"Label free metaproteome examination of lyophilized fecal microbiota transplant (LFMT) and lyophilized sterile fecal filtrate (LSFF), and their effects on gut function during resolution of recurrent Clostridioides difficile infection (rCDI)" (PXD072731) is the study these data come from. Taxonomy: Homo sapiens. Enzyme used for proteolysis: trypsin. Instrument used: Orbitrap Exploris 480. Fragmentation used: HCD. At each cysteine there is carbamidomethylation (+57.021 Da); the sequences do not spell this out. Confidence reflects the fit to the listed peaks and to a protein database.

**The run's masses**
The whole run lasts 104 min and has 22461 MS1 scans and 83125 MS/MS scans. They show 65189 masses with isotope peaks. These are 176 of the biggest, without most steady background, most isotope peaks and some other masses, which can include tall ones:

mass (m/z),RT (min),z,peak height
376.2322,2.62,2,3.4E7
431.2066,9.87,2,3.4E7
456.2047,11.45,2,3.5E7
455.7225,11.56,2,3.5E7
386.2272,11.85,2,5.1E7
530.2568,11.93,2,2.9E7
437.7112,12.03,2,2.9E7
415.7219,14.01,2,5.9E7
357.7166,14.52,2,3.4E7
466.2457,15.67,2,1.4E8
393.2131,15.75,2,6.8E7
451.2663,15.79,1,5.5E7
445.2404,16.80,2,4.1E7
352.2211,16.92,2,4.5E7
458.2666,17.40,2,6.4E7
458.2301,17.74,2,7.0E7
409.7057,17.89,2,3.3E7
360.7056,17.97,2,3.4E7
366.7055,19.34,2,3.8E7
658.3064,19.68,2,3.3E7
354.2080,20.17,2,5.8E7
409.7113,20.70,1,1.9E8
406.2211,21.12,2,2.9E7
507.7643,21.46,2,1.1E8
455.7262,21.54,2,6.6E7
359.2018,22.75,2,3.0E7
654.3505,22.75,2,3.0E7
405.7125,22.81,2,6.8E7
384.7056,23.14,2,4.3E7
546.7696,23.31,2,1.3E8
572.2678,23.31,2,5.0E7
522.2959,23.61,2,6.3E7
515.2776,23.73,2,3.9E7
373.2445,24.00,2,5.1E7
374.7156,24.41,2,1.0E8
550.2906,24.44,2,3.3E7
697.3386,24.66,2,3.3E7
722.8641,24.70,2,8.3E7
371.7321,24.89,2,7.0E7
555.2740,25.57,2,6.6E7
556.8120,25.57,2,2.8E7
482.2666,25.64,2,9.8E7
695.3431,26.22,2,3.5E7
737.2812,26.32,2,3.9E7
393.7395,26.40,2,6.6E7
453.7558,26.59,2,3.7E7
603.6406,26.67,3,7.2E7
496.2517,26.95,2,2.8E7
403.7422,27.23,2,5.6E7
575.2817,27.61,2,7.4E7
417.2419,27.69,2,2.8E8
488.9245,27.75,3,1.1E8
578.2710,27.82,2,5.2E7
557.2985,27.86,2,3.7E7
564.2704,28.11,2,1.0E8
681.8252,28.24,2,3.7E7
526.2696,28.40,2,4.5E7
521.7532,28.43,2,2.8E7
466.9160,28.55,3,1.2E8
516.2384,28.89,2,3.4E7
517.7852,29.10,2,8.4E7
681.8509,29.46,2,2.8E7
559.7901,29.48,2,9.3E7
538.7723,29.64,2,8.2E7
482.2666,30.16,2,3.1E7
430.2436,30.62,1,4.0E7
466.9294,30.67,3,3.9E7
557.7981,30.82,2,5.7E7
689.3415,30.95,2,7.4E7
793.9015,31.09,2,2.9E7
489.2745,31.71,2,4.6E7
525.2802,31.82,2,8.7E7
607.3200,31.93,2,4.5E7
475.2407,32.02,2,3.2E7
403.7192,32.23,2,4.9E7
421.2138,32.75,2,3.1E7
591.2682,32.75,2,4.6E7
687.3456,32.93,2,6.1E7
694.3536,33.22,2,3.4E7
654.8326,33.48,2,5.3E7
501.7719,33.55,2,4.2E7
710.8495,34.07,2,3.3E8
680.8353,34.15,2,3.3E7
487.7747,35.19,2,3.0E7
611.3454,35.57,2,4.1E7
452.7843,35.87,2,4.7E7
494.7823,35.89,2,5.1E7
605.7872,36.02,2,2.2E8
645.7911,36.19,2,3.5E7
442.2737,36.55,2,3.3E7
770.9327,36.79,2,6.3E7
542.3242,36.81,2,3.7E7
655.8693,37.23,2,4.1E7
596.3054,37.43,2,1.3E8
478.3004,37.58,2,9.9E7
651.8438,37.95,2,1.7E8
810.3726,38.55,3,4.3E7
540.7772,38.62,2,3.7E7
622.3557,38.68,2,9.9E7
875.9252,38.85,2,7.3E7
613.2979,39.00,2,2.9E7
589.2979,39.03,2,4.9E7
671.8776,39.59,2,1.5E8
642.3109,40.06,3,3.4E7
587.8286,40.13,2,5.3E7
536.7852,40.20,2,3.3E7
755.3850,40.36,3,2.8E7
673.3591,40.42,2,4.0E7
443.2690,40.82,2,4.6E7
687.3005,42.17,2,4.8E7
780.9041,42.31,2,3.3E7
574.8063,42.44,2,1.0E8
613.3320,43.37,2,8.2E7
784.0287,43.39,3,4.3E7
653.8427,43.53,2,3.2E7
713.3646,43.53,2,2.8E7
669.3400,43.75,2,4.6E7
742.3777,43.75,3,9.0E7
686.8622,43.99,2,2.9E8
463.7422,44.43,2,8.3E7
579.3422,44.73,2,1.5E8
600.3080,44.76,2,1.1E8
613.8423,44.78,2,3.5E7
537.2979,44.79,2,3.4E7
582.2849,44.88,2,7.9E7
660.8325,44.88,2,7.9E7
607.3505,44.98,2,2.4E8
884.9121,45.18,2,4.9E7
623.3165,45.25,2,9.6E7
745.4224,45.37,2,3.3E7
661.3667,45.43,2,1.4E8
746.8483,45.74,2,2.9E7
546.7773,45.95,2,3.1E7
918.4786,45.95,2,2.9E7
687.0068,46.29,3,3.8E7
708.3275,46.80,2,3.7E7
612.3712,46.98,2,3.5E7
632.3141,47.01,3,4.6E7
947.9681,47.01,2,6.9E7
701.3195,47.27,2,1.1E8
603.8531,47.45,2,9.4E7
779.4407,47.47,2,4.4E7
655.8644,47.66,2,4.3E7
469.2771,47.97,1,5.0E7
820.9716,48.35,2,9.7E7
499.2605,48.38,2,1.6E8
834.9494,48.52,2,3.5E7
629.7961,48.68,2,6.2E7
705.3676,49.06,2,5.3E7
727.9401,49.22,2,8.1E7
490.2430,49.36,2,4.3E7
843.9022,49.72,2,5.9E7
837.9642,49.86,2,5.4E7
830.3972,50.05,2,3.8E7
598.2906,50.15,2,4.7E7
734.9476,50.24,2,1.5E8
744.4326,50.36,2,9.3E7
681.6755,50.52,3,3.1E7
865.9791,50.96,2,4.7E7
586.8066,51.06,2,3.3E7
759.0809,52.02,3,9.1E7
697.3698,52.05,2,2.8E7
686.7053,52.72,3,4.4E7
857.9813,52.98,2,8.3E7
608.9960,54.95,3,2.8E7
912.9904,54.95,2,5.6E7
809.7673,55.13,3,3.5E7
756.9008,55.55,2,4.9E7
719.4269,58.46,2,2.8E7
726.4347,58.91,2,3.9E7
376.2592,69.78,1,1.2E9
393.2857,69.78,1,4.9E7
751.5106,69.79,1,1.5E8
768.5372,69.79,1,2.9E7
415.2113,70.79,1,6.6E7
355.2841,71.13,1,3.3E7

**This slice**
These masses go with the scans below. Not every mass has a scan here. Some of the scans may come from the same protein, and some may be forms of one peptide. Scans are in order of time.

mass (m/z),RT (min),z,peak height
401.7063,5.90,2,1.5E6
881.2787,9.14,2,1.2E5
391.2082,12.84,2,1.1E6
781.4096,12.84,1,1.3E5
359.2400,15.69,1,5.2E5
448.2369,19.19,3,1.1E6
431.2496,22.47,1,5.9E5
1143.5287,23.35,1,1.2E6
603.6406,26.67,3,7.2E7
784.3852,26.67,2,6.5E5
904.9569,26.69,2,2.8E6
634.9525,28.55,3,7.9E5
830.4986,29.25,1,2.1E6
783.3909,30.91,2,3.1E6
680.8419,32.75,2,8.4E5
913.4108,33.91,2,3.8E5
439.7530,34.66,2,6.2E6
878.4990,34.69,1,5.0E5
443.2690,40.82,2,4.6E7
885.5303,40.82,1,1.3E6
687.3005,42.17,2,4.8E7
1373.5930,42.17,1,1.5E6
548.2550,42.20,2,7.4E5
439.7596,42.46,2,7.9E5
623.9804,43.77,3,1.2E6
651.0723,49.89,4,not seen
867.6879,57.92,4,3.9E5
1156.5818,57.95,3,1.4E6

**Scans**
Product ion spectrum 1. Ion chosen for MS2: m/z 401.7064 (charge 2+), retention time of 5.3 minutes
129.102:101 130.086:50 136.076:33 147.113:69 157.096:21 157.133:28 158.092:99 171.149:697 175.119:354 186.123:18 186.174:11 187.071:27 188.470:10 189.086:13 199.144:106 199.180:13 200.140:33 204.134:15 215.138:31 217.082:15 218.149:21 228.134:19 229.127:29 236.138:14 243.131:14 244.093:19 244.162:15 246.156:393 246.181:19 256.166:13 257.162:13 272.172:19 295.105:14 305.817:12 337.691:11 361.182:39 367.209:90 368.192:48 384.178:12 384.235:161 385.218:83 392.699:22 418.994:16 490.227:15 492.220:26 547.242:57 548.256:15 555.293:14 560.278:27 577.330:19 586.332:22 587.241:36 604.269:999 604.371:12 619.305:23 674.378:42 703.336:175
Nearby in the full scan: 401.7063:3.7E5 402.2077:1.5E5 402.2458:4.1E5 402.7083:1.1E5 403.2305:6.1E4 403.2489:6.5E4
Potential peptides:
- VVGGEDAR [secure, 99%]
From: Chymotrypsin-C (CTRC, Q99895)
Interpreted peaks:
129.102 101 internal VG-28
130.086 50 ?
136.076 33 ?
147.113 69 ?
157.096 21 internal VG
157.133 28 ?
158.092 99 y1-17
171.149 697 a2
175.119 354 y1
186.123 18 ?
186.174 11 ?
187.071 27 internal GE
188.470 10 ?
189.086 13 ?
199.144 106 b2
199.180 13 ?
200.140 33 ?
204.134 15 ?
215.138 31 ?
217.082 15 ?
218.149 21 ?
228.134 19 ?
229.127 29 y2-17
236.138 14 ?
243.131 14 ?
244.093 19 internal GGE
244.162 15 ?
246.156 393 y2
246.181 19 ?
256.166 13 b3
257.162 13 ?
272.172 19 ?
295.105 14 ?
305.817 12 ?
337.691 11 ?
361.182 39 y3
367.209 90 ?
368.192 48 ?
384.178 12 ?
384.235 161 ?
385.218 83 ?
392.699 22 p-18^2
418.994 16 ?
490.227 15 y4
492.220 26 ?
547.242 57 y5
548.256 15 ?
555.293 14 ?
560.278 27 ?
577.330 19 ?
586.332 22 ?
587.241 36 y6-17
604.269 999 y6
604.371 12 ?
619.305 23 ?
674.378 42 ?
703.336 175 y7

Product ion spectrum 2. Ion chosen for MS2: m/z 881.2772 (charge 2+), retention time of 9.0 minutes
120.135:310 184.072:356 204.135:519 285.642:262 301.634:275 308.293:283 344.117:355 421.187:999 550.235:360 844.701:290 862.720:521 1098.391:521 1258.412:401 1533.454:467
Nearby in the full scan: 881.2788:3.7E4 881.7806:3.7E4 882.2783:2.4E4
Potential peptides:
- NNDCCGCCGNEGCGK [secure, 99%]
From: Transmembrane 4 L6 family member 4 (TM4SF4, P48230)
Interpreted peaks:
120.135 310 ?
184.072 356 ?
204.135 519 y2
285.642 262 ?
301.634 275 ?
308.293 283 ?
344.117 355 b3
421.187 999 y4
550.235 360 y5
844.701 290 ?
862.720 521 ?
1098.391 521 y10
1258.412 401 y11
1533.454 467 y13

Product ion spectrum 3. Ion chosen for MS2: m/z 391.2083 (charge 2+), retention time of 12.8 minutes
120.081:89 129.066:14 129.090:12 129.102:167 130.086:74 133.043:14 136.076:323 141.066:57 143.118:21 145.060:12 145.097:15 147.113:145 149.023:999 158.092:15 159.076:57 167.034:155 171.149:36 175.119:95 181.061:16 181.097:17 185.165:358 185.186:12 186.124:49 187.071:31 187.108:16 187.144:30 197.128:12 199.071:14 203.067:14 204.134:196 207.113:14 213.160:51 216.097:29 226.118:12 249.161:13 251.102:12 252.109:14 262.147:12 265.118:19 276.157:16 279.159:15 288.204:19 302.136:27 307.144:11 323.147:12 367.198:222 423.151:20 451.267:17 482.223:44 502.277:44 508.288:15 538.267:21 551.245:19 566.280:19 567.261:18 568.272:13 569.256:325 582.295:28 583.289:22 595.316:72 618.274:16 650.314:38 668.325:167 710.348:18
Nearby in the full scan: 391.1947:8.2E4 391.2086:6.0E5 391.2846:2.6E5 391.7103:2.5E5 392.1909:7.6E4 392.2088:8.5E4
Potential peptides:
- IVSDYGK [secure, 99%]
From: Carboxypeptidase A2 (CPA2, P48052) (or a close relative)
Interpreted peaks:
120.081 89 ?
129.066 14 ?
129.090 12 ?
129.102 167 y1-18
130.086 74 y1-17
133.043 14 ?
136.076 323 immonium Y
141.066 57 ?
143.118 21 ?
145.060 12 ?
145.097 15 ?
147.113 145 y1
149.023 999 ?
158.092 15 ?
159.076 57 ?
167.034 155 ?
171.149 36 ?
175.119 95 ?
181.061 16 ?
181.097 17 ?
185.165 358 a2
185.186 12 ?
186.124 49 y2-18
187.071 31 ?
187.108 16 y2-17
187.144 30 ?
197.128 12 ?
199.071 14 ?
203.067 14 internal SD
204.134 196 y2
207.113 14 ?
213.160 51 b2
216.097 29 ?
226.118 12 ?
249.161 13 ?
251.102 12 ?
252.109 14 ?
262.147 12 ?
265.118 19 ?
276.157 16 ?
279.159 15 ?
288.204 19 ?
302.136 27 internal VSD
307.144 11 ?
323.147 12 ?
367.198 222 y3
423.151 20 internal SDYG
451.267 17 ?
482.223 44 y4
502.277 44 ?
508.288 15 ?
538.267 21 ?
551.245 19 y5-18
566.280 19 ?
567.261 18 ?
568.272 13 ?
569.256 325 y5
582.295 28 ?
583.289 22 ?
595.316 72 ?
618.274 16 ?
650.314 38 y6-18
668.325 167 y6
710.348 18 ?

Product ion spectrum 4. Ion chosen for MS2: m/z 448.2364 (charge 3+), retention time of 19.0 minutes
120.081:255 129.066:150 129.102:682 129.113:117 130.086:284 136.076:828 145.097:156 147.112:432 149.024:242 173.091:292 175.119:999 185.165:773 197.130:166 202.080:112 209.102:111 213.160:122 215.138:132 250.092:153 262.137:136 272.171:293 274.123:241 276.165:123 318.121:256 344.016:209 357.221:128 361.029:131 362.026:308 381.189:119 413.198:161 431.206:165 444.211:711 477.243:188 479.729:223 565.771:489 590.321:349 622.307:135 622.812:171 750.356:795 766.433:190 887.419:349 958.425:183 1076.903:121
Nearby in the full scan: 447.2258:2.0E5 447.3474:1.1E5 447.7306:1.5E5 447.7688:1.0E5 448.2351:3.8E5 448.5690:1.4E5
Potential peptides:
- VLTAAHCISNTR [secure, 99%]
From: Chymotrypsin-C (CTRC, Q99895)
Interpreted peaks:
120.081 255 ?
129.066 150 ?
129.102 682 ?
129.113 117 immonium R
130.086 284 ?
136.076 828 ?
145.097 156 internal TA-28
147.112 432 ?
149.024 242 ?
173.091 292 internal TA
175.119 999 y1
185.165 773 a2
197.130 166 internal LT-18
202.080 112 internal SN
209.102 111 internal AH
213.160 122 b2
215.138 132 internal LT
250.092 153 ?
262.137 136 ?
272.171 293 ?
274.123 241 internal CI
276.165 123 y2
318.121 256 ?
344.016 209 ?
357.221 128 ?
361.029 131 ?
362.026 308 ?
381.189 119 internal TAAH
413.198 161 ?
431.206 165 ?
444.211 711 y7^2
477.243 188 y4
479.729 223 y8^2
565.771 489 y10^2
590.321 349 y5
622.307 135 y11^2
622.812 171 y11^2 M+1
750.356 795 y6
766.433 190 ?
887.419 349 y7
958.425 183 ?
1076.903 121 ?

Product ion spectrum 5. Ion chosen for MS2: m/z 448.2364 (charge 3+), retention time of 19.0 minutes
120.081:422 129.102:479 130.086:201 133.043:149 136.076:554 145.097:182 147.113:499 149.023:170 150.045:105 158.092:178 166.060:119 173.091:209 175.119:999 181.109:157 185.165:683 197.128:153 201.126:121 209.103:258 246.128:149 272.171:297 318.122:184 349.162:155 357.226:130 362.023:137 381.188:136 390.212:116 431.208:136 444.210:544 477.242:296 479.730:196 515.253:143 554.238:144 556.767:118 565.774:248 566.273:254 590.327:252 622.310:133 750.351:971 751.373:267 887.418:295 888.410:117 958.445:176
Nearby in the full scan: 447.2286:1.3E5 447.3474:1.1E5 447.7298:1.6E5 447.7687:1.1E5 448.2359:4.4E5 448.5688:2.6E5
The same precursor as scan 4 and at about the same time. Recurring here: that scan's y4, y5, y6, y7, y7^2, y8^2, y10^2 and y11^2.
Potential peptides:
- VLTAAHCISNTR [secure, 99%]
From: Chymotrypsin-C (CTRC, Q99895)
Interpreted peaks:
120.081 422 ?
129.102 479 ?
130.086 201 ?
133.043 149 immonium C(cam)
136.076 554 ?
145.097 182 internal TA-28
147.113 499 ?
149.023 170 ?
150.045 105 ?
158.092 178 y1-17
166.060 119 ?
173.091 209 internal TA
175.119 999 y1
181.109 157 internal AH-28
185.165 683 a2
197.128 153 ?
201.126 121 ?
209.103 258 internal AH
246.128 149 ?
272.171 297 ?
318.122 184 ?
349.162 155 ?
357.226 130 ?
362.023 137 ?
381.188 136 internal TAAH
390.212 116 y3
431.208 136 ?
444.210 544 y7^2
477.242 296 y4
479.730 196 y8^2
515.253 143 y9^2
554.238 144 ?
556.767 118 y10-18^2
565.774 248 y10^2
566.273 254 y10^2 M+1
590.327 252 y5
622.310 133 y11^2
750.351 971 y6
751.373 267 ?
887.418 295 y7
888.410 117 ?
958.445 176 y8

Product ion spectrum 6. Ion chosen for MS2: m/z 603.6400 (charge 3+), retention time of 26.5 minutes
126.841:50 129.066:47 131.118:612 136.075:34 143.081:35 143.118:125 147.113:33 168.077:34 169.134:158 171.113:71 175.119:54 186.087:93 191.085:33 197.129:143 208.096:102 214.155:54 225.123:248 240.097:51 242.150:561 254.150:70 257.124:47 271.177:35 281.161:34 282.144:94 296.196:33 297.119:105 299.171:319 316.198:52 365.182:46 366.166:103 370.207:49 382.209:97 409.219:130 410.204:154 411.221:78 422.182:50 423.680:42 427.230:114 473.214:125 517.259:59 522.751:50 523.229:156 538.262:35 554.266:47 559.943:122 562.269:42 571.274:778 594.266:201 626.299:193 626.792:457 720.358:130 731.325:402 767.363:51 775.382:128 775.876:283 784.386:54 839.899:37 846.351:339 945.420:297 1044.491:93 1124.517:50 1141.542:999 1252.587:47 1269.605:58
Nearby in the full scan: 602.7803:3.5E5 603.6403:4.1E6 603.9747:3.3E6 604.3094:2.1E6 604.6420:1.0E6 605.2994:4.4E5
Potential peptides:
- LQQGLQPVVDHATCSR [secure, 99%]
From: Chymotrypsin-C (CTRC, Q99895)
Interpreted peaks:
126.841 50 ?
129.066 47 ?
131.118 612 ?
136.075 34 ?
143.081 35 ?
143.118 125 internal GL-28
147.113 33 ?
168.077 34 ?
169.134 158 internal PV-28
171.113 71 internal GL
175.119 54 y1
186.087 93 internal QG
191.085 33 ?
197.129 143 internal PV
208.096 102 ?
214.155 54 a2
225.123 248 b2-17
240.097 51 ?
242.150 561 b2
254.150 70 ?
257.124 47 internal QQ
271.177 35 ?
281.161 34 ?
282.144 94 ?
296.196 33 internal PVV
297.119 105 ?
299.171 319 internal QGL
316.198 52 ?
365.182 46 ?
366.166 103 y6^2
370.207 49 b3
382.209 97 ?
409.219 130 b4-18
410.204 154 b4-17
411.221 78 internal PVVD
422.182 50 y3
423.680 42 y7^2
427.230 114 b4
473.214 125 y8^2
517.259 59 ?
522.751 50 y9^2
523.229 156 y4
538.262 35 ?
554.266 47 ?
559.943 122 ?
562.269 42 y10-18^2
571.274 778 y10^2
594.266 201 y5
626.299 193 y11-18^2
626.792 457 y11-17^2
720.358 130 y13^2
731.325 402 y6
767.363 51 ?
775.382 128 y14-18^2
775.876 283 y14-17^2
784.386 54 y14^2
839.899 37 y15-17^2
846.351 339 y7
945.420 297 y8
1044.491 93 y9
1124.517 50 y10-17
1141.542 999 y10
1252.587 47 ?
1269.605 58 y11

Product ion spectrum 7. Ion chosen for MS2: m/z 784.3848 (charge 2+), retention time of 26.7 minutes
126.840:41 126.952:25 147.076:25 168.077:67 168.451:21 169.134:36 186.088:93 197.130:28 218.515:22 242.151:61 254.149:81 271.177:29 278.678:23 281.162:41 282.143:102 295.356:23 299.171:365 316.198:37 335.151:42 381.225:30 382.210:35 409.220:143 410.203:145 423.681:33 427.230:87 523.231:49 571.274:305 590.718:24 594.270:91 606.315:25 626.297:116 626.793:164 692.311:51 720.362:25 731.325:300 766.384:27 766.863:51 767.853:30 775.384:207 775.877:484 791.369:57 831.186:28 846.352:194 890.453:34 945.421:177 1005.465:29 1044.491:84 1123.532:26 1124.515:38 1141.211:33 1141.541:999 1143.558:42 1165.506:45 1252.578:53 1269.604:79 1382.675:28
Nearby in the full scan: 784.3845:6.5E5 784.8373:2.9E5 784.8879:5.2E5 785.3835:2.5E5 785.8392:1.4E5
Relative to scan 6, the neutral mass is about 241.14 Da lighter. The two peak together, so the shorter may have broken off the longer in the ion source. The peaks in common include scan 6's y7, y7^2, y8, y9, y10, y10^2, y11 and y13^2. Moved by the same mass: scan 6's b4 to 186.09 (b2 here).
Potential peptides:
- QGLQPVVDHATCSR [secure, 99%]
From: Chymotrypsin-C (CTRC, Q99895)
Interpreted peaks:
126.840 41 ?
126.952 25 ?
147.076 25 ?
168.077 67 b2-18
168.451 21 ?
169.134 36 internal PV-28
186.088 93 b2
197.130 28 internal PV
218.515 22 ?
242.151 61 internal LQ
254.149 81 ?
271.177 29 a3
278.678 23 ?
281.162 41 b3-18
282.143 102 b3-17
295.356 23 ?
299.171 365 b3
316.198 37 ?
335.151 42 ?
381.225 30 ?
382.210 35 ?
409.220 143 b4-18
410.203 145 b4-17
423.681 33 y7^2
427.230 87 b4
523.231 49 y4
571.274 305 y10^2
590.718 24 ?
594.270 91 y5
606.315 25 ?
626.297 116 y11-18^2
626.793 164 y11-17^2
692.311 51 ?
720.362 25 y13^2
731.325 300 y6
766.384 27 ?
766.863 51 ?
767.853 30 ?
775.384 207 p-18^2
775.877 484 p-17^2
791.369 57 ?
831.186 28 ?
846.352 194 y7
890.453 34 ?
945.421 177 y8
1005.465 29 ?
1044.491 84 y9
1123.532 26 y10-18
1124.515 38 y10-17
1141.211 33 ?
1141.541 999 y10
1143.558 42 ?
1165.506 45 ?
1252.578 53 y11-17
1269.604 79 y11
1382.675 28 y12

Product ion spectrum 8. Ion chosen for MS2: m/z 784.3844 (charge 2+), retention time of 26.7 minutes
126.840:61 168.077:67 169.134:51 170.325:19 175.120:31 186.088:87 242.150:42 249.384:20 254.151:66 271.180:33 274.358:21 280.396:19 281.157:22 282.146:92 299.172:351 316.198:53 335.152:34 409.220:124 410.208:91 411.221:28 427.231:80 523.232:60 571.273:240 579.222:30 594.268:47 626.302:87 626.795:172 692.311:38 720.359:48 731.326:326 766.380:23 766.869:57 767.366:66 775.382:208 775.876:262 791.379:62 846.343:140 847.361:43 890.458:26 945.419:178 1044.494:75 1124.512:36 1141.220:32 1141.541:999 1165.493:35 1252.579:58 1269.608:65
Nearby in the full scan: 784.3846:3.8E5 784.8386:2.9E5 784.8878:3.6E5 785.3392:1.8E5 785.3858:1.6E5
The same precursor as scan 7 and at about the same time. Recurring here: that scan's y5, y6, y8, y9, y10, y10^2, y11 and y13^2.
Potential peptides:
- QGLQPVVDHATCSR [secure, 99%]
From: Chymotrypsin-C (CTRC, Q99895)
Interpreted peaks:
126.840 61 ?
168.077 67 b2-18
169.134 51 ?
170.325 19 ?
175.120 31 y1
186.088 87 b2
242.150 42 internal LQ
249.384 20 ?
254.151 66 ?
271.180 33 a3
274.358 21 ?
280.396 19 ?
281.157 22 b3-18
282.146 92 b3-17
299.172 351 b3
316.198 53 ?
335.152 34 ?
409.220 124 b4-18
410.208 91 b4-17
411.221 28 ?
427.231 80 b4
523.232 60 y4
571.273 240 y10^2
579.222 30 ?
594.268 47 y5
626.302 87 y11-18^2
626.795 172 y11-17^2
692.311 38 ?
720.359 48 y13^2
731.326 326 y6
766.380 23 ?
766.869 57 ?
767.366 66 ?
775.382 208 p-18^2
775.876 262 p-17^2
791.379 62 ?
846.343 140 ?
847.361 43 ?
890.458 26 ?
945.419 178 y8
1044.494 75 y9
1124.512 36 y10-17
1141.220 32 ?
1141.541 999 y10
1165.493 35 ?
1252.579 58 y11-17
1269.608 65 y11

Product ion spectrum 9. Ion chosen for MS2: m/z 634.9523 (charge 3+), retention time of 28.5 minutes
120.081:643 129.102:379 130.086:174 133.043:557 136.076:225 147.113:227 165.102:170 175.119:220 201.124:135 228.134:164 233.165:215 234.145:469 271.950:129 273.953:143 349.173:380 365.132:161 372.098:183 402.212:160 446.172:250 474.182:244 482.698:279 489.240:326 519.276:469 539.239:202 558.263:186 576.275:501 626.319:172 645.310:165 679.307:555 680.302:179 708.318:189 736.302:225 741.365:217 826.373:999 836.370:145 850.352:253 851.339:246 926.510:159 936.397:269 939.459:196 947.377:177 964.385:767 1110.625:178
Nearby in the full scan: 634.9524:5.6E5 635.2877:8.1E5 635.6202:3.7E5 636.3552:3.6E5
Potential peptides:
- FGCEIENN[+0.9840]RSSGAFWK [outside chance, 25%]
- FGCEIEN[+0.9840]NRSSGAFWK [outside chance, 15%]
From: Zinc-alpha-2-glycoprotein (AZGP1, P25311), if the peptide is right
Interpreted peaks for the first candidate:
120.081 643 immonium F
129.102 379 y1-18
130.086 174 y1-17
133.043 557 immonium C(cam)
136.076 225 ?
147.113 227 y1
165.102 170 ?
175.119 220 ?
201.124 135 ?
228.134 164 ?
233.165 215 ?
234.145 469 ?
271.950 129 ?
273.953 143 ?
349.173 380 ?
365.132 161 b3
372.098 183 ?
402.212 160 ?
446.172 250 ?
474.182 244 ?
482.698 279 ?
489.240 326 ?
519.276 469 ?
539.239 202 ?
558.263 186 ?
576.275 501 ?
626.319 172 ?
645.310 165 ?
679.307 555 ?
680.302 179 ?
708.318 189 ?
736.302 225 b6
741.365 217 ?
826.373 999 ?
836.370 145 ?
850.352 253 b7
851.339 246 ?
926.510 159 ?
936.397 269 ?
939.459 196 ?
947.377 177 ?
964.385 767 ?
1110.625 178 ?

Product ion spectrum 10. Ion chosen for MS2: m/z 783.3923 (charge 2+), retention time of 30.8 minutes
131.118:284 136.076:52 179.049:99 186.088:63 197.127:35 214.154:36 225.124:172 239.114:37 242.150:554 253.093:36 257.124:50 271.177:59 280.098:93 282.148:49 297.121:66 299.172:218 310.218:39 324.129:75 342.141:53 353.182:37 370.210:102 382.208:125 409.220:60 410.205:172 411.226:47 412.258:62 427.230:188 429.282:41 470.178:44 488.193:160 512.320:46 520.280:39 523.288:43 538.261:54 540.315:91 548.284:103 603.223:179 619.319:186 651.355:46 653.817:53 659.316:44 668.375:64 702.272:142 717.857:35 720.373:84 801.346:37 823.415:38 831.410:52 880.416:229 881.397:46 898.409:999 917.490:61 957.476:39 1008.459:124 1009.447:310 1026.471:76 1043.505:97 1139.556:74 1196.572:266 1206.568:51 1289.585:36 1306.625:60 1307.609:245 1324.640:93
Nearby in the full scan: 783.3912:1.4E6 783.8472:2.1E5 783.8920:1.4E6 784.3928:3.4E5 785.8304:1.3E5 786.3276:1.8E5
Against scan 6, the neutral mass is about 243.13 Da lighter. Shared peaks include scan 6's b2, b3 and b4. Moved by the same mass: scan 6's y3 to 179.05 (y1 here), y4 to 280.10 (y2 here), y6 to 488.19 (y4 here), y7 to 603.22 (y5 here), y9 to 801.35 (y7 here).
Potential peptides:
- LQQGLQPVVDHATC [secure, 99%]
From: Chymotrypsin-C (CTRC, Q99895)
Interpreted peaks:
131.118 284 ?
136.076 52 ?
179.049 99 y1
186.088 63 internal QG
197.127 35 internal PV
214.154 36 a2
225.124 172 b2-17
239.114 37 ?
242.150 554 b2
253.093 36 internal DH
257.124 50 internal QQ
271.177 59 ?
280.098 93 y2
282.148 49 ?
297.121 66 ?
299.172 218 internal QGL
310.218 39 ?
324.129 75 internal DHA
342.141 53 ?
353.182 37 b3-17
370.210 102 b3
382.208 125 ?
409.220 60 b4-18
410.205 172 b4-17
411.226 47 internal PVVD
412.258 62 ?
427.230 188 b4
429.282 41 ?
470.178 44 y4-18
488.193 160 y4
512.320 46 a5
520.280 39 ?
523.288 43 b5-17
538.261 54 ?
540.315 91 b5
548.284 103 internal PVVDH
603.223 179 y5
619.319 186 internal PVVDHA
651.355 46 b6-17
653.817 53 y12-18^2
659.316 44 ?
668.375 64 b6
702.272 142 ?
717.857 35 ?
720.373 84 ?
801.346 37 y7
823.415 38 ?
831.410 52 ?
880.416 229 ?
881.397 46 ?
898.409 999 y8
917.490 61 ?
957.476 39 ?
1008.459 124 y9-18
1009.447 310 y9-17
1026.471 76 y9
1043.505 97 ?
1139.556 74 y10
1196.572 266 y11
1206.568 51 ?
1289.585 36 ?
1306.625 60 y12-18
1307.609 245 y12-17
1324.640 93 y12

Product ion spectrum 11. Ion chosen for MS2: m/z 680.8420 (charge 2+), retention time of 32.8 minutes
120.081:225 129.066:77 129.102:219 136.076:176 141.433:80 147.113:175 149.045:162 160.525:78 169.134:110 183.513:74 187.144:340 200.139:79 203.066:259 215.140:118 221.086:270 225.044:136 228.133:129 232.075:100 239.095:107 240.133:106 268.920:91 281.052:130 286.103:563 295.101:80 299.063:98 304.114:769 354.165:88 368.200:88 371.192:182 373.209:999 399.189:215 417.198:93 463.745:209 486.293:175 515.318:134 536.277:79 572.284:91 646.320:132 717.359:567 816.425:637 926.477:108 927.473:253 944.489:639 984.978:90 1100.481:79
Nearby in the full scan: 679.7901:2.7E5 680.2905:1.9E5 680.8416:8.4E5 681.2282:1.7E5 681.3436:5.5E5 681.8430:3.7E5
Potential peptides:
- SDTIQVACLPEK [secure, 99%]
From: Chymotrypsin-C (CTRC, Q99895)
Interpreted peaks:
120.081 225 ?
129.066 77 ?
129.102 219 y1-18
136.076 176 ?
141.433 80 ?
147.113 175 y1
149.045 162 ?
160.525 78 ?
169.134 110 ?
183.513 74 ?
187.144 340 internal TI-28
200.139 79 internal QV-28
203.066 259 b2
215.140 118 internal TI
221.086 270 ?
225.044 136 ?
228.133 129 internal QV
232.075 100 internal AC
239.095 107 ?
240.133 106 ?
268.920 91 ?
281.052 130 ?
286.103 563 b3-18
295.101 80 ?
299.063 98 ?
304.114 769 b3
354.165 88 ?
368.200 88 ?
371.192 182 ?
373.209 999 y3
399.189 215 b4-18
417.198 93 b4
463.745 209 y8-18^2
486.293 175 y4
515.318 134 ?
536.277 79 ?
572.284 91 ?
646.320 132 y5
717.359 567 y6
816.425 637 y7
926.477 108 y8-18
927.473 253 ?
944.489 639 y8
984.978 90 ?
1100.481 79 ?

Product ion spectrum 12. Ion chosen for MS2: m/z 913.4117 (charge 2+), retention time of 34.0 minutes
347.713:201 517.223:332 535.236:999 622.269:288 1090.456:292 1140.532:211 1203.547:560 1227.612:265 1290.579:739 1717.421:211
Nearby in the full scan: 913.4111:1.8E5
Potential peptides: no confident match

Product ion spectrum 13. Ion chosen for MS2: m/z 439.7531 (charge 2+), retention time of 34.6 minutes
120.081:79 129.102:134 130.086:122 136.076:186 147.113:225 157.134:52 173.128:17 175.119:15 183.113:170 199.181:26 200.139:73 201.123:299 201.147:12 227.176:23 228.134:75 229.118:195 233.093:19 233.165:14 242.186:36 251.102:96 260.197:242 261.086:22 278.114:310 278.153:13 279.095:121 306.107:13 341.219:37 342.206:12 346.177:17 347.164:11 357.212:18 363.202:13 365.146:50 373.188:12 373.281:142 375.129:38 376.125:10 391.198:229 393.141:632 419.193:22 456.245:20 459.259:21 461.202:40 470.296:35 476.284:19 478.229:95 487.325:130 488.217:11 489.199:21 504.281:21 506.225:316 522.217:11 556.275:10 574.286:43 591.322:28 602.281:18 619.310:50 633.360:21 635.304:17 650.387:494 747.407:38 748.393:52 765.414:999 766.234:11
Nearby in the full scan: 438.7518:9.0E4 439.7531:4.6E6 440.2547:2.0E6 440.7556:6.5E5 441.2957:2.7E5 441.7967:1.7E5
Potential peptides:
- LDYLNLK [probable, 85%]
Interpreted peaks:
120.081 79 ?
129.102 134 y1-18
130.086 122 y1-17
136.076 186 immonium Y
147.113 225 y1
157.134 52 ?
173.128 17 ?
175.119 15 ?
183.113 170 ?
199.181 26 ?
200.139 73 internal LN-28
201.123 299 a2
201.147 12 ?
227.176 23 ?
228.134 75 internal LN
229.118 195 b2
233.093 19 ?
233.165 14 ?
242.186 36 y2-18
251.102 96 ?
260.197 242 y2
261.086 22 ?
278.114 310 ?
278.153 13 ?
279.095 121 ?
306.107 13 ?
341.219 37 internal LNL
342.206 12 ?
346.177 17 ?
347.164 11 ?
357.212 18 y3-17
363.202 13 ?
365.146 50 ?
373.188 12 ?
373.281 142 ?
375.129 38 ?
376.125 10 ?
391.198 229 internal YLN
393.141 632 ?
419.193 22 ?
456.245 20 ?
459.259 21 ?
461.202 40 ?
470.296 35 y4-17
476.284 19 ?
478.229 95 ?
487.325 130 y4
488.217 11 ?
489.199 21 ?
504.281 21 internal YLNL
506.225 316 internal DYLN
522.217 11 ?
556.275 10 ?
574.286 43 ?
591.322 28 ?
602.281 18 b5-17
619.310 50 b5
633.360 21 y5-17
635.304 17 ?
650.387 494 y5
747.407 38 y6-18
748.393 52 y6-17
765.414 999 y6
766.234 11 ?

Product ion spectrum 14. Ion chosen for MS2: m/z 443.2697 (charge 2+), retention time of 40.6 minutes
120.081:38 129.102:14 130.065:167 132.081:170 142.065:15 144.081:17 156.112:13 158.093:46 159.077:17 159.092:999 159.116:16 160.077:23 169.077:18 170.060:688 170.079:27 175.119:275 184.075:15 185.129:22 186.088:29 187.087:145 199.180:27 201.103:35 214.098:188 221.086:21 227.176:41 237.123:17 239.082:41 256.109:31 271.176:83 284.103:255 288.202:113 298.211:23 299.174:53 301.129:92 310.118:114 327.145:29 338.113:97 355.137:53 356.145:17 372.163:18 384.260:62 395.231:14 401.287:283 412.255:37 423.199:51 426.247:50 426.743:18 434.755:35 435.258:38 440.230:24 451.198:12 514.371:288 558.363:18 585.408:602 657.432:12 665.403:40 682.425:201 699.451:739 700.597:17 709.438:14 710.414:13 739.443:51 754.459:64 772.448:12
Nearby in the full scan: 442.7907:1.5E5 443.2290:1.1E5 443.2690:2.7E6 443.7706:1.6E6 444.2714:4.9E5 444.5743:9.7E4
Potential peptides:
- WNALLLR [secure, 98%]
From: Chymotrypsin-C (CTRC, Q99895)
Interpreted peaks:
120.081 38 ?
129.102 14 ?
130.065 167 ?
132.081 170 ?
142.065 15 ?
144.081 17 ?
156.112 13 ?
158.093 46 y1-17
159.077 17 ?
159.092 999 immonium W
159.116 16 ?
160.077 23 ?
169.077 18 ?
170.060 688 ?
170.079 27 ?
175.119 275 y1
184.075 15 ?
185.129 22 internal AL
186.088 29 internal NA
187.087 145 ?
199.180 27 internal LL-28
201.103 35 ?
214.098 188 ?
221.086 21 ?
227.176 41 internal LL
237.123 17 ?
239.082 41 ?
256.109 31 ?
271.176 83 y2-17
284.103 255 b2-17
288.202 113 y2
298.211 23 internal ALL
299.174 53 ?
301.129 92 b2
310.118 114 ?
327.145 29 ?
338.113 97 ?
355.137 53 b3-17
356.145 17 ?
372.163 18 b3
384.260 62 y3-17
395.231 14 ?
401.287 283 y3
412.255 37 internal NALL
423.199 51 ?
426.247 50 ?
426.743 18 ?
434.755 35 p-17^2
435.258 38 p-17^2 M+1
440.230 24 ?
451.198 12 ?
514.371 288 y4
558.363 18 ?
585.408 602 y5
657.432 12 ?
665.403 40 ?
682.425 201 y6-17
699.451 739 y6
700.597 17 ?
709.438 14 ?
710.414 13 ?
739.443 51 ?
754.459 64 ?
772.448 12 ?

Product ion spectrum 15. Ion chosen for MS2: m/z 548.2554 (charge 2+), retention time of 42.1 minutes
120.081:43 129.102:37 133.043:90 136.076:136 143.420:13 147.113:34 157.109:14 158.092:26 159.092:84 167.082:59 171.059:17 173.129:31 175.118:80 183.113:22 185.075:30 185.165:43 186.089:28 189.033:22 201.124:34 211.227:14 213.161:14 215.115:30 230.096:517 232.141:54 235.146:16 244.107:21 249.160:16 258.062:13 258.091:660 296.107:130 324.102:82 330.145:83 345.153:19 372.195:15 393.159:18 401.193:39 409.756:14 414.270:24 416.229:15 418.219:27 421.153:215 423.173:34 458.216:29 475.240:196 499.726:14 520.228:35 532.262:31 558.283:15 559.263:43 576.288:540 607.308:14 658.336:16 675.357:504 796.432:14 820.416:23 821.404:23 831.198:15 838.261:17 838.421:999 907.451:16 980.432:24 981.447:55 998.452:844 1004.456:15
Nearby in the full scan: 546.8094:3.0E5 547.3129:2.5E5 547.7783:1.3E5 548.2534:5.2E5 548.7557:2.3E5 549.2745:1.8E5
Potential peptides:
- PCYVTGWGR [secure, 99%]
From: Chymotrypsin-C (CTRC, Q99895) (or a close relative)
Interpreted peaks:
120.081 43 ?
129.102 37 ?
133.043 90 immonium C(cam)
136.076 136 immonium Y
143.420 13 ?
147.113 34 ?
157.109 14 y1-18
158.092 26 y1-17
159.092 84 immonium W
167.082 59 ?
171.059 17 ?
173.129 31 internal VT-28
175.118 80 y1
183.113 22 internal VT-18
185.075 30 ?
185.165 43 ?
186.089 28 ?
189.033 22 ?
201.124 34 internal VT
211.227 14 ?
213.161 14 ?
215.115 30 y2-17
230.096 517 a2
232.141 54 y2
235.146 16 ?
244.107 21 internal GW
249.160 16 ?
258.062 13 ?
258.091 660 b2
296.107 130 internal CY-28
324.102 82 internal CY
330.145 83 ?
345.153 19 internal TGW
372.195 15 ?
393.159 18 a3
401.193 39 y3-17
409.756 14 ?
414.270 24 ?
416.229 15 ?
418.219 27 y3
421.153 215 b3
423.173 34 ?
458.216 29 y4-17
475.240 196 y4
499.726 14 y8^2
520.228 35 b4
532.262 31 ?
558.283 15 y5-18
559.263 43 y5-17
576.288 540 y5
607.308 14 ?
658.336 16 y6-17
675.357 504 y6
796.432 14 ?
820.416 23 y7-18
821.404 23 ?
831.198 15 ?
838.261 17 ?
838.421 999 y7
907.451 16 ?
980.432 24 y8-18
981.447 55 ?
998.452 844 y8
1004.456 15 ?

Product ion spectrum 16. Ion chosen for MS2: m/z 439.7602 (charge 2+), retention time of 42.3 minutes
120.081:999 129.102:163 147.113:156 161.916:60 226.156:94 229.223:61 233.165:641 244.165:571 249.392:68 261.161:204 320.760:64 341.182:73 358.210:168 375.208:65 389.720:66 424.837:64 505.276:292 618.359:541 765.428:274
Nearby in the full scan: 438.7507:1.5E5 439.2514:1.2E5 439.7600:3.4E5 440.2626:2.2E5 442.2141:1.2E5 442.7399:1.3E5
Potential peptides:
- LLFFPGGK [probable, 90%]
From: Transmembrane 4 L6 family member 4 (TM4SF4, P48230)
Interpreted peaks:
120.081 999 immonium F
129.102 163 y1-18
147.113 156 y1
161.916 60 ?
226.156 94 ?
229.223 61 ?
233.165 641 ?
244.165 571 ?
249.392 68 ?
261.161 204 y3
320.760 64 ?
341.182 73 y4-17
358.210 168 y4
375.208 65 ?
389.720 66 ?
424.837 64 ?
505.276 292 y5
618.359 541 b5
765.428 274 y7

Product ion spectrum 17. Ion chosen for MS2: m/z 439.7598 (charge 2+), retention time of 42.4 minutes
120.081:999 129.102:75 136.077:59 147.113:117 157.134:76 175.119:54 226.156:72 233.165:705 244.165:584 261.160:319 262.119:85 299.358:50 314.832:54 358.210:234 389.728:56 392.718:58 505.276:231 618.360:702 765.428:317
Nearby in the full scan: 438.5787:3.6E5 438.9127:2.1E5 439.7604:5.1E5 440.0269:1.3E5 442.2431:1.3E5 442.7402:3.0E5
The same precursor as scan 16 and at about the same time. The peaks in common include that scan's b5, y1, y3, y4, y5 and y7.
Potential peptides:
- LLFFPGGK [probable, 90%]
From: Transmembrane 4 L6 family member 4 (TM4SF4, P48230)
Interpreted peaks:
120.081 999 immonium F
129.102 75 y1-18
136.077 59 ?
147.113 117 y1
157.134 76 ?
175.119 54 ?
226.156 72 ?
233.165 705 ?
244.165 584 ?
261.160 319 y3
262.119 85 ?
299.358 50 ?
314.832 54 ?
358.210 234 y4
389.728 56 ?
392.718 58 ?
505.276 231 y5
618.360 702 b5
765.428 317 y7

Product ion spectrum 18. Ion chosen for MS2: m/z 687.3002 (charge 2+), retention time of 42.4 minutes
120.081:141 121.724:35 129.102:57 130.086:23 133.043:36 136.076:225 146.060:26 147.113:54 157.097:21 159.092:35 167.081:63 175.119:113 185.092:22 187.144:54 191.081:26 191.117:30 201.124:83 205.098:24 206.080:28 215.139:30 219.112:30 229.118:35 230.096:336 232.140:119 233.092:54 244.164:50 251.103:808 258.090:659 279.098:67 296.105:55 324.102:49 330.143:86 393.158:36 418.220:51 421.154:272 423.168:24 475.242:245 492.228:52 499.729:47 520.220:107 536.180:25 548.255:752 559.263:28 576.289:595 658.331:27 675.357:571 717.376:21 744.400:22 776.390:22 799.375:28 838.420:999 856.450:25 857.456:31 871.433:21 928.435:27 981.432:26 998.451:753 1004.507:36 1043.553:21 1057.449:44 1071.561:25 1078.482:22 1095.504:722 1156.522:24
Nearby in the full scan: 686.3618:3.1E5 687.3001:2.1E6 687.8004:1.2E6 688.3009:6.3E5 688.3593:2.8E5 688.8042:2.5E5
Against scan 15, this peptide measures about 278.09 Da heavier. The two peak together, so the shorter may have broken off the longer in the ion source. Recurring here: that scan's y2, y3, y4, y5, y6, y7, y8 and y8^2. Shifted by that mass: scan 15's b2 to 536.18 (b4 here).
Potential peptides:
- DYPCYVTGWGR [secure, 99%]
From: Chymotrypsin-C (CTRC, Q99895)
Interpreted peaks:
120.081 141 ?
121.724 35 ?
129.102 57 ?
130.086 23 ?
133.043 36 immonium C(cam)
136.076 225 immonium Y
146.060 26 ?
147.113 54 ?
157.097 21 ?
159.092 35 immonium W
167.081 63 ?
175.119 113 y1
185.092 22 ?
187.144 54 ?
191.081 26 ?
191.117 30 ?
201.124 83 internal VT
205.098 24 ?
206.080 28 ?
215.139 30 ?
219.112 30 ?
229.118 35 ?
230.096 336 internal PC-28
232.140 119 y2
233.092 54 ?
244.164 50 ?
251.103 808 a2
258.090 659 internal PC
279.098 67 b2
296.105 55 internal CY-28
324.102 49 internal CY
330.143 86 ?
393.158 36 ?
418.220 51 y3
421.154 272 internal YPC
423.168 24 internal CYV
475.242 245 y4
492.228 52 ?
499.729 47 y8^2
520.220 107 internal PCYV
536.180 25 b4
548.255 752 y9^2
559.263 28 y5-17
576.289 595 y5
658.331 27 y6-17
675.357 571 y6
717.376 21 ?
744.400 22 ?
776.390 22 ?
799.375 28 ?
838.420 999 y7
856.450 25 ?
857.456 31 ?
871.433 21 ?
928.435 27 ?
981.432 26 y8-17
998.451 753 y8
1004.507 36 ?
1043.553 21 ?
1057.449 44 ?
1071.561 25 ?
1078.482 22 y9-17
1095.504 722 y9
1156.522 24 ?

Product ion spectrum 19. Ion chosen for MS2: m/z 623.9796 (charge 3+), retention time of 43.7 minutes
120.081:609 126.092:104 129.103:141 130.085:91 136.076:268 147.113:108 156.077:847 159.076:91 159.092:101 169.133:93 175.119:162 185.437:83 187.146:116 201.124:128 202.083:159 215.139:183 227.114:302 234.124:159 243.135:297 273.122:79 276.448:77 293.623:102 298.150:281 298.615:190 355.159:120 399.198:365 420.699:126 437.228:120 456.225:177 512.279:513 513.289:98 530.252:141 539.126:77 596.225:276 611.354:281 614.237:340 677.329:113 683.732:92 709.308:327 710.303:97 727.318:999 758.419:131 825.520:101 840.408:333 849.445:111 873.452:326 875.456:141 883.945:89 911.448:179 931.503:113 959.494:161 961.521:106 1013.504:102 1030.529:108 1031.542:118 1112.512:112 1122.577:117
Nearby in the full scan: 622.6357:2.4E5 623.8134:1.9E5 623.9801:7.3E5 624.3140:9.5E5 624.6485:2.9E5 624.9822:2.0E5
Potential peptides:
- HTCGGTLIASNFVLTAAH [secure, 99%]
From: Chymotrypsin-C (CTRC, Q99895)
Interpreted peaks:
120.081 609 immonium F
126.092 104 ?
129.103 141 ?
130.085 91 ?
136.076 268 ?
147.113 108 ?
156.077 847 y1
159.076 91 internal GT
159.092 101 ?
169.133 93 ?
175.119 162 ?
185.437 83 ?
187.146 116 internal TL-28
201.124 128 ?
202.083 159 internal SN
215.139 183 internal TL
227.114 302 y2
234.124 159 ?
243.135 297 ?
273.122 79 ?
276.448 77 ?
293.623 102 ?
298.150 281 y3
298.615 190 b6-18^2
355.159 120 b7-18^2
399.198 365 y4
420.699 126 b8^2
437.228 120 ?
456.225 177 b9^2
512.279 513 y5
513.289 98 ?
530.252 141 ?
539.126 77 ?
596.225 276 b6-18
611.354 281 y6
614.237 340 b6
677.329 113 ?
683.732 92 ?
709.308 327 b7-18
710.303 97 ?
727.318 999 b7
758.419 131 y7
825.520 101 ?
840.408 333 b8
849.445 111 ?
873.452 326 ?
875.456 141 ?
883.945 89 ?
911.448 179 b9
931.503 113 ?
959.494 161 y9
961.521 106 ?
1013.504 102 y10-17
1030.529 108 y10
1031.542 118 y10 M+1
1112.512 112 b11
1122.577 117 ?

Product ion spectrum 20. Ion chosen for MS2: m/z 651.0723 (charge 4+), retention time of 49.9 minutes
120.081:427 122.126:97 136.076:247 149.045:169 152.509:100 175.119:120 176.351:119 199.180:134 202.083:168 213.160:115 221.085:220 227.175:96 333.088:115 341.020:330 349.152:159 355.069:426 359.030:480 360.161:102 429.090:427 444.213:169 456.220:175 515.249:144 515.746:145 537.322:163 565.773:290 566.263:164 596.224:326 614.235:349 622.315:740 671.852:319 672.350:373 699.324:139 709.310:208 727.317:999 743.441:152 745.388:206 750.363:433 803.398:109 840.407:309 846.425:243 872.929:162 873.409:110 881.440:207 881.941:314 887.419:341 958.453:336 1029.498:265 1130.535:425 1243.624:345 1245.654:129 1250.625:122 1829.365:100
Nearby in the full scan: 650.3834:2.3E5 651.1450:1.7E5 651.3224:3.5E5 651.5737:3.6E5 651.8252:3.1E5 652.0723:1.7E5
Compared with scan 19, the neutral mass is about 731.34 Da heavier. The peaks in common include scan 19's b6, b7, b8 and b9^2. Moved by the same mass: that scan's y1 to 887.42 (y7 here), y2 to 958.45 (y8 here), y3 to 1029.50 (y9 here), y4 to 1130.54 (y10 here), y5 to 1243.62 (y11 here).
Potential peptides:
- HTCGGTLIASNFVLTAAHCISNTR [secure, 99%]
From: Chymotrypsin-C (CTRC, Q99895)
Interpreted peaks:
120.081 427 immonium F
122.126 97 ?
136.076 247 ?
149.045 169 ?
152.509 100 ?
175.119 120 y1
176.351 119 ?
199.180 134 internal LI-28
202.083 168 internal SN
213.160 115 internal VL
221.085 220 ?
227.175 96 internal LI
333.088 115 ?
341.020 330 ?
349.152 159 internal SNF
355.069 426 ?
359.030 480 ?
360.161 102 ?
429.090 427 ?
444.213 169 y7^2
456.220 175 b9^2
515.249 144 y9^2
515.746 145 y9^2 M+1
537.322 163 ?
565.773 290 y10^2
566.263 164 ?
596.224 326 b6-18
614.235 349 b6
622.315 740 y11^2
671.852 319 y12^2
672.350 373 y12^2 M+1
699.324 139 a7
709.310 208 b7-18
727.317 999 b7
743.441 152 ?
745.388 206 y13^2
750.363 433 y6
803.398 109 ?
840.407 309 b8
846.425 243 ?
872.929 162 y16-17^2
873.409 110 ?
881.440 207 y16^2
881.941 314 y16^2 M+1
887.419 341 y7
958.453 336 y8
1029.498 265 y9
1130.535 425 y10
1243.624 345 y11
1245.654 129 ?
1250.625 122 ?
1829.365 100 ?

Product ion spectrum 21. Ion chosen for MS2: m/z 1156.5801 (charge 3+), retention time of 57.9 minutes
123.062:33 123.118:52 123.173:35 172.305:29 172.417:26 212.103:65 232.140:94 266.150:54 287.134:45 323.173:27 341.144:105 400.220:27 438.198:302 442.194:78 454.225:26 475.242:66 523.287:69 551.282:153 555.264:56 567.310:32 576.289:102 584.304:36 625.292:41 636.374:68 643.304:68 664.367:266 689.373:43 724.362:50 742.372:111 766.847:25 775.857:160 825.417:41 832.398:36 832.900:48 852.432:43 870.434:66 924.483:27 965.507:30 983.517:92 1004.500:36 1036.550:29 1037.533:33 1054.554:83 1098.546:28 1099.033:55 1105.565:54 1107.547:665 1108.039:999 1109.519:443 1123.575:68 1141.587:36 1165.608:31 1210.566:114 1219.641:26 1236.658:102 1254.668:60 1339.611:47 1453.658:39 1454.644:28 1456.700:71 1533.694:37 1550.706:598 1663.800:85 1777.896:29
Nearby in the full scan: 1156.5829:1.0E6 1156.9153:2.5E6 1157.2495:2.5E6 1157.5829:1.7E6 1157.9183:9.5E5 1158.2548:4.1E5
Potential peptides:
- SAQLGDAVQLASLPPAGDILPNETPCYITGWGR [secure, 99%]
From: Chymotrypsin-like elastase family member 3B (CELA3B, P08861)
Interpreted peaks:
123.062 33 ?
123.118 52 ?
123.173 35 ?
172.305 29 ?
172.417 26 ?
212.103 65 internal PN
232.140 94 y2
266.150 54 internal PPA
287.134 45 b3
323.173 27 internal PPAG
341.144 105 internal PNE
400.220 27 b4
438.198 302 internal PPAGD
442.194 78 internal PNET
454.225 26 ?
475.242 66 y4
523.287 69 ?
551.282 153 internal PPAGDI
555.264 56 y9^2
567.310 32 internal PAGDIL
576.289 102 y5
584.304 36 ?
625.292 41 b7-18
636.374 68 ?
643.304 68 b7
664.367 266 ?
689.373 43 y6
724.362 50 b8-18
742.372 111 b8
766.847 25 y13-18^2
775.857 160 y13^2
825.417 41 ?
832.398 36 y14^2
832.900 48 y14^2 M+1
852.432 43 y7
870.434 66 b9
924.483 27 ?
965.507 30 b10-18
983.517 92 b10
1004.500 36 ?
1036.550 29 b11-18
1037.533 33 b11-17
1054.554 83 b11
1098.546 28 ?
1099.033 55 y20-17^2
1105.565 54 ?
1107.547 665 y20^2
1108.039 999 ?
1109.519 443 y9
1123.575 68 b12-18
1141.587 36 b12
1165.608 31 ?
1210.566 114 y10
1219.641 26 ?
1236.658 102 b13-18
1254.668 60 b13
1339.611 47 y11
1453.658 39 y12
1454.644 28 ?
1456.700 71 ?
1533.694 37 ?
1550.706 598 y13
1663.800 85 y14
1777.896 29 ?

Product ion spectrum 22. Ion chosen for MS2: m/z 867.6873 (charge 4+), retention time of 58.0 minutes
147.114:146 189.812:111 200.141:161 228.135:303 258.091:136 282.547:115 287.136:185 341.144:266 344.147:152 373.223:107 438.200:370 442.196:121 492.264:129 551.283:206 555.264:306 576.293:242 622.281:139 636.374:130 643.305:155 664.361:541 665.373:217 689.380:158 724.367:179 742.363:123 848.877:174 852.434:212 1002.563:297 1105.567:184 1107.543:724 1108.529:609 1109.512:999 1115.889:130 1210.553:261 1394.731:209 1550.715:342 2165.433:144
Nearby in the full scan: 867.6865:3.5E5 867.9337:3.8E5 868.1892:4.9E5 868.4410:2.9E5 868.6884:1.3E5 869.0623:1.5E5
Same neutral mass as scan 21, in a different charge state and at about the same time. Shared peaks include scan 21's y5, y6, y7, y9, y9^2, y10, y13 and y20^2.
Potential peptides:
- SAQLGDAVQLASLPPAGDILPNETPCYITGWGR [probable, 90%]
From: Chymotrypsin-like elastase family member 3B (CELA3B, P08861)
Interpreted peaks:
147.114 146 ?
189.812 111 ?
200.141 161 internal VQ-28
228.135 303 internal VQ
258.091 136 internal PC
282.547 115 ?
287.136 185 b3
341.144 266 internal PNE
344.147 152 ?
373.223 107 ?
438.200 370 internal PPAGD
442.196 121 internal PNET
492.264 129 ?
551.283 206 internal PPAGDI
555.264 306 y9^2
576.293 242 y5
622.281 139 ?
636.374 130 ?
643.305 155 b7
664.361 541 ?
665.373 217 ?
689.380 158 y6
724.367 179 b8-18
742.363 123 b8
848.877 174 ?
852.434 212 y7
1002.563 297 ?
1105.567 184 ?
1107.543 724 y20^2
1108.529 609 ?
1109.512 999 y9
1115.889 130 ?
1210.553 261 y10
1394.731 209 ?
1550.715 342 y13
2165.433 144 ?

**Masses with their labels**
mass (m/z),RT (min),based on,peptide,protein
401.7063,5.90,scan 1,VVGGEDAR,CTRC
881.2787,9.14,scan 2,NNDCCGCCGNEGCGK,TM4SF4
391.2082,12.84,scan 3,IVSDYGK,CPA2 (or a close relative)
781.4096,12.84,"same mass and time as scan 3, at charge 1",IVSDYGK,CPA2 (or a close relative)
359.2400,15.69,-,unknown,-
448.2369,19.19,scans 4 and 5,VLTAAHCISNTR,CTRC
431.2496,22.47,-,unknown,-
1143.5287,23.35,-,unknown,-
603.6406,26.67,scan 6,LQQGLQPVVDHATCSR,CTRC
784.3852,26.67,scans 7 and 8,QGLQPVVDHATCSR,CTRC
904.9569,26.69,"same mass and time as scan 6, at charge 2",LQQGLQPVVDHATCSR,CTRC
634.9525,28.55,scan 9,FGCEIENN[+0.9840]RSSGAFWK (only a guess),"AZGP1, if the peptide is right"
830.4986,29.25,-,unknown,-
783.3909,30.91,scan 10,LQQGLQPVVDHATC,CTRC
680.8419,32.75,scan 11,SDTIQVACLPEK,CTRC
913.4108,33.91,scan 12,unknown,-
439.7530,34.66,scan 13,LDYLNLK,-
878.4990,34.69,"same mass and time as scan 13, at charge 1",LDYLNLK,-
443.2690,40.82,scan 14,WNALLLR,CTRC
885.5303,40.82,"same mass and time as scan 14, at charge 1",WNALLLR,CTRC
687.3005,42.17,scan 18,DYPCYVTGWGR,CTRC
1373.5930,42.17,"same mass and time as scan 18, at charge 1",DYPCYVTGWGR,CTRC
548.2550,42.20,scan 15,PCYVTGWGR,CTRC (or a close relative)
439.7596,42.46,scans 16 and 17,LLFFPGGK,TM4SF4
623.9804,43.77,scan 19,HTCGGTLIASNFVLTAAH,CTRC
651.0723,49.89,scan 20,HTCGGTLIASNFVLTAAHCISNTR,CTRC
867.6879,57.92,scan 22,SAQLGDAVQLASLPPAGDILPNETPCYITGWGR,CELA3B
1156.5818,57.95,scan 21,SAQLGDAVQLASLPPAGDILPNETPCYITGWGR,CELA3B

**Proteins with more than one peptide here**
- Scans 1, 4, 5, 6, 7, 8, 10, 11, 14, 15, 18, 19 and 20: 11 peptides of Chymotrypsin-C (CTRC, Q99895). These scans cover residues 30-37, 57-80, 113-119, 134-145, 152-162 and 173-188 of its 268 residues. 1 of the peptides could also come from a close relative.
- Scans 2, 16 and 17: 2 peptides of Transmembrane 4 L6 family member 4 (TM4SF4, P48230). These scans cover residues 27-34 and 71-85 of its 202 residues.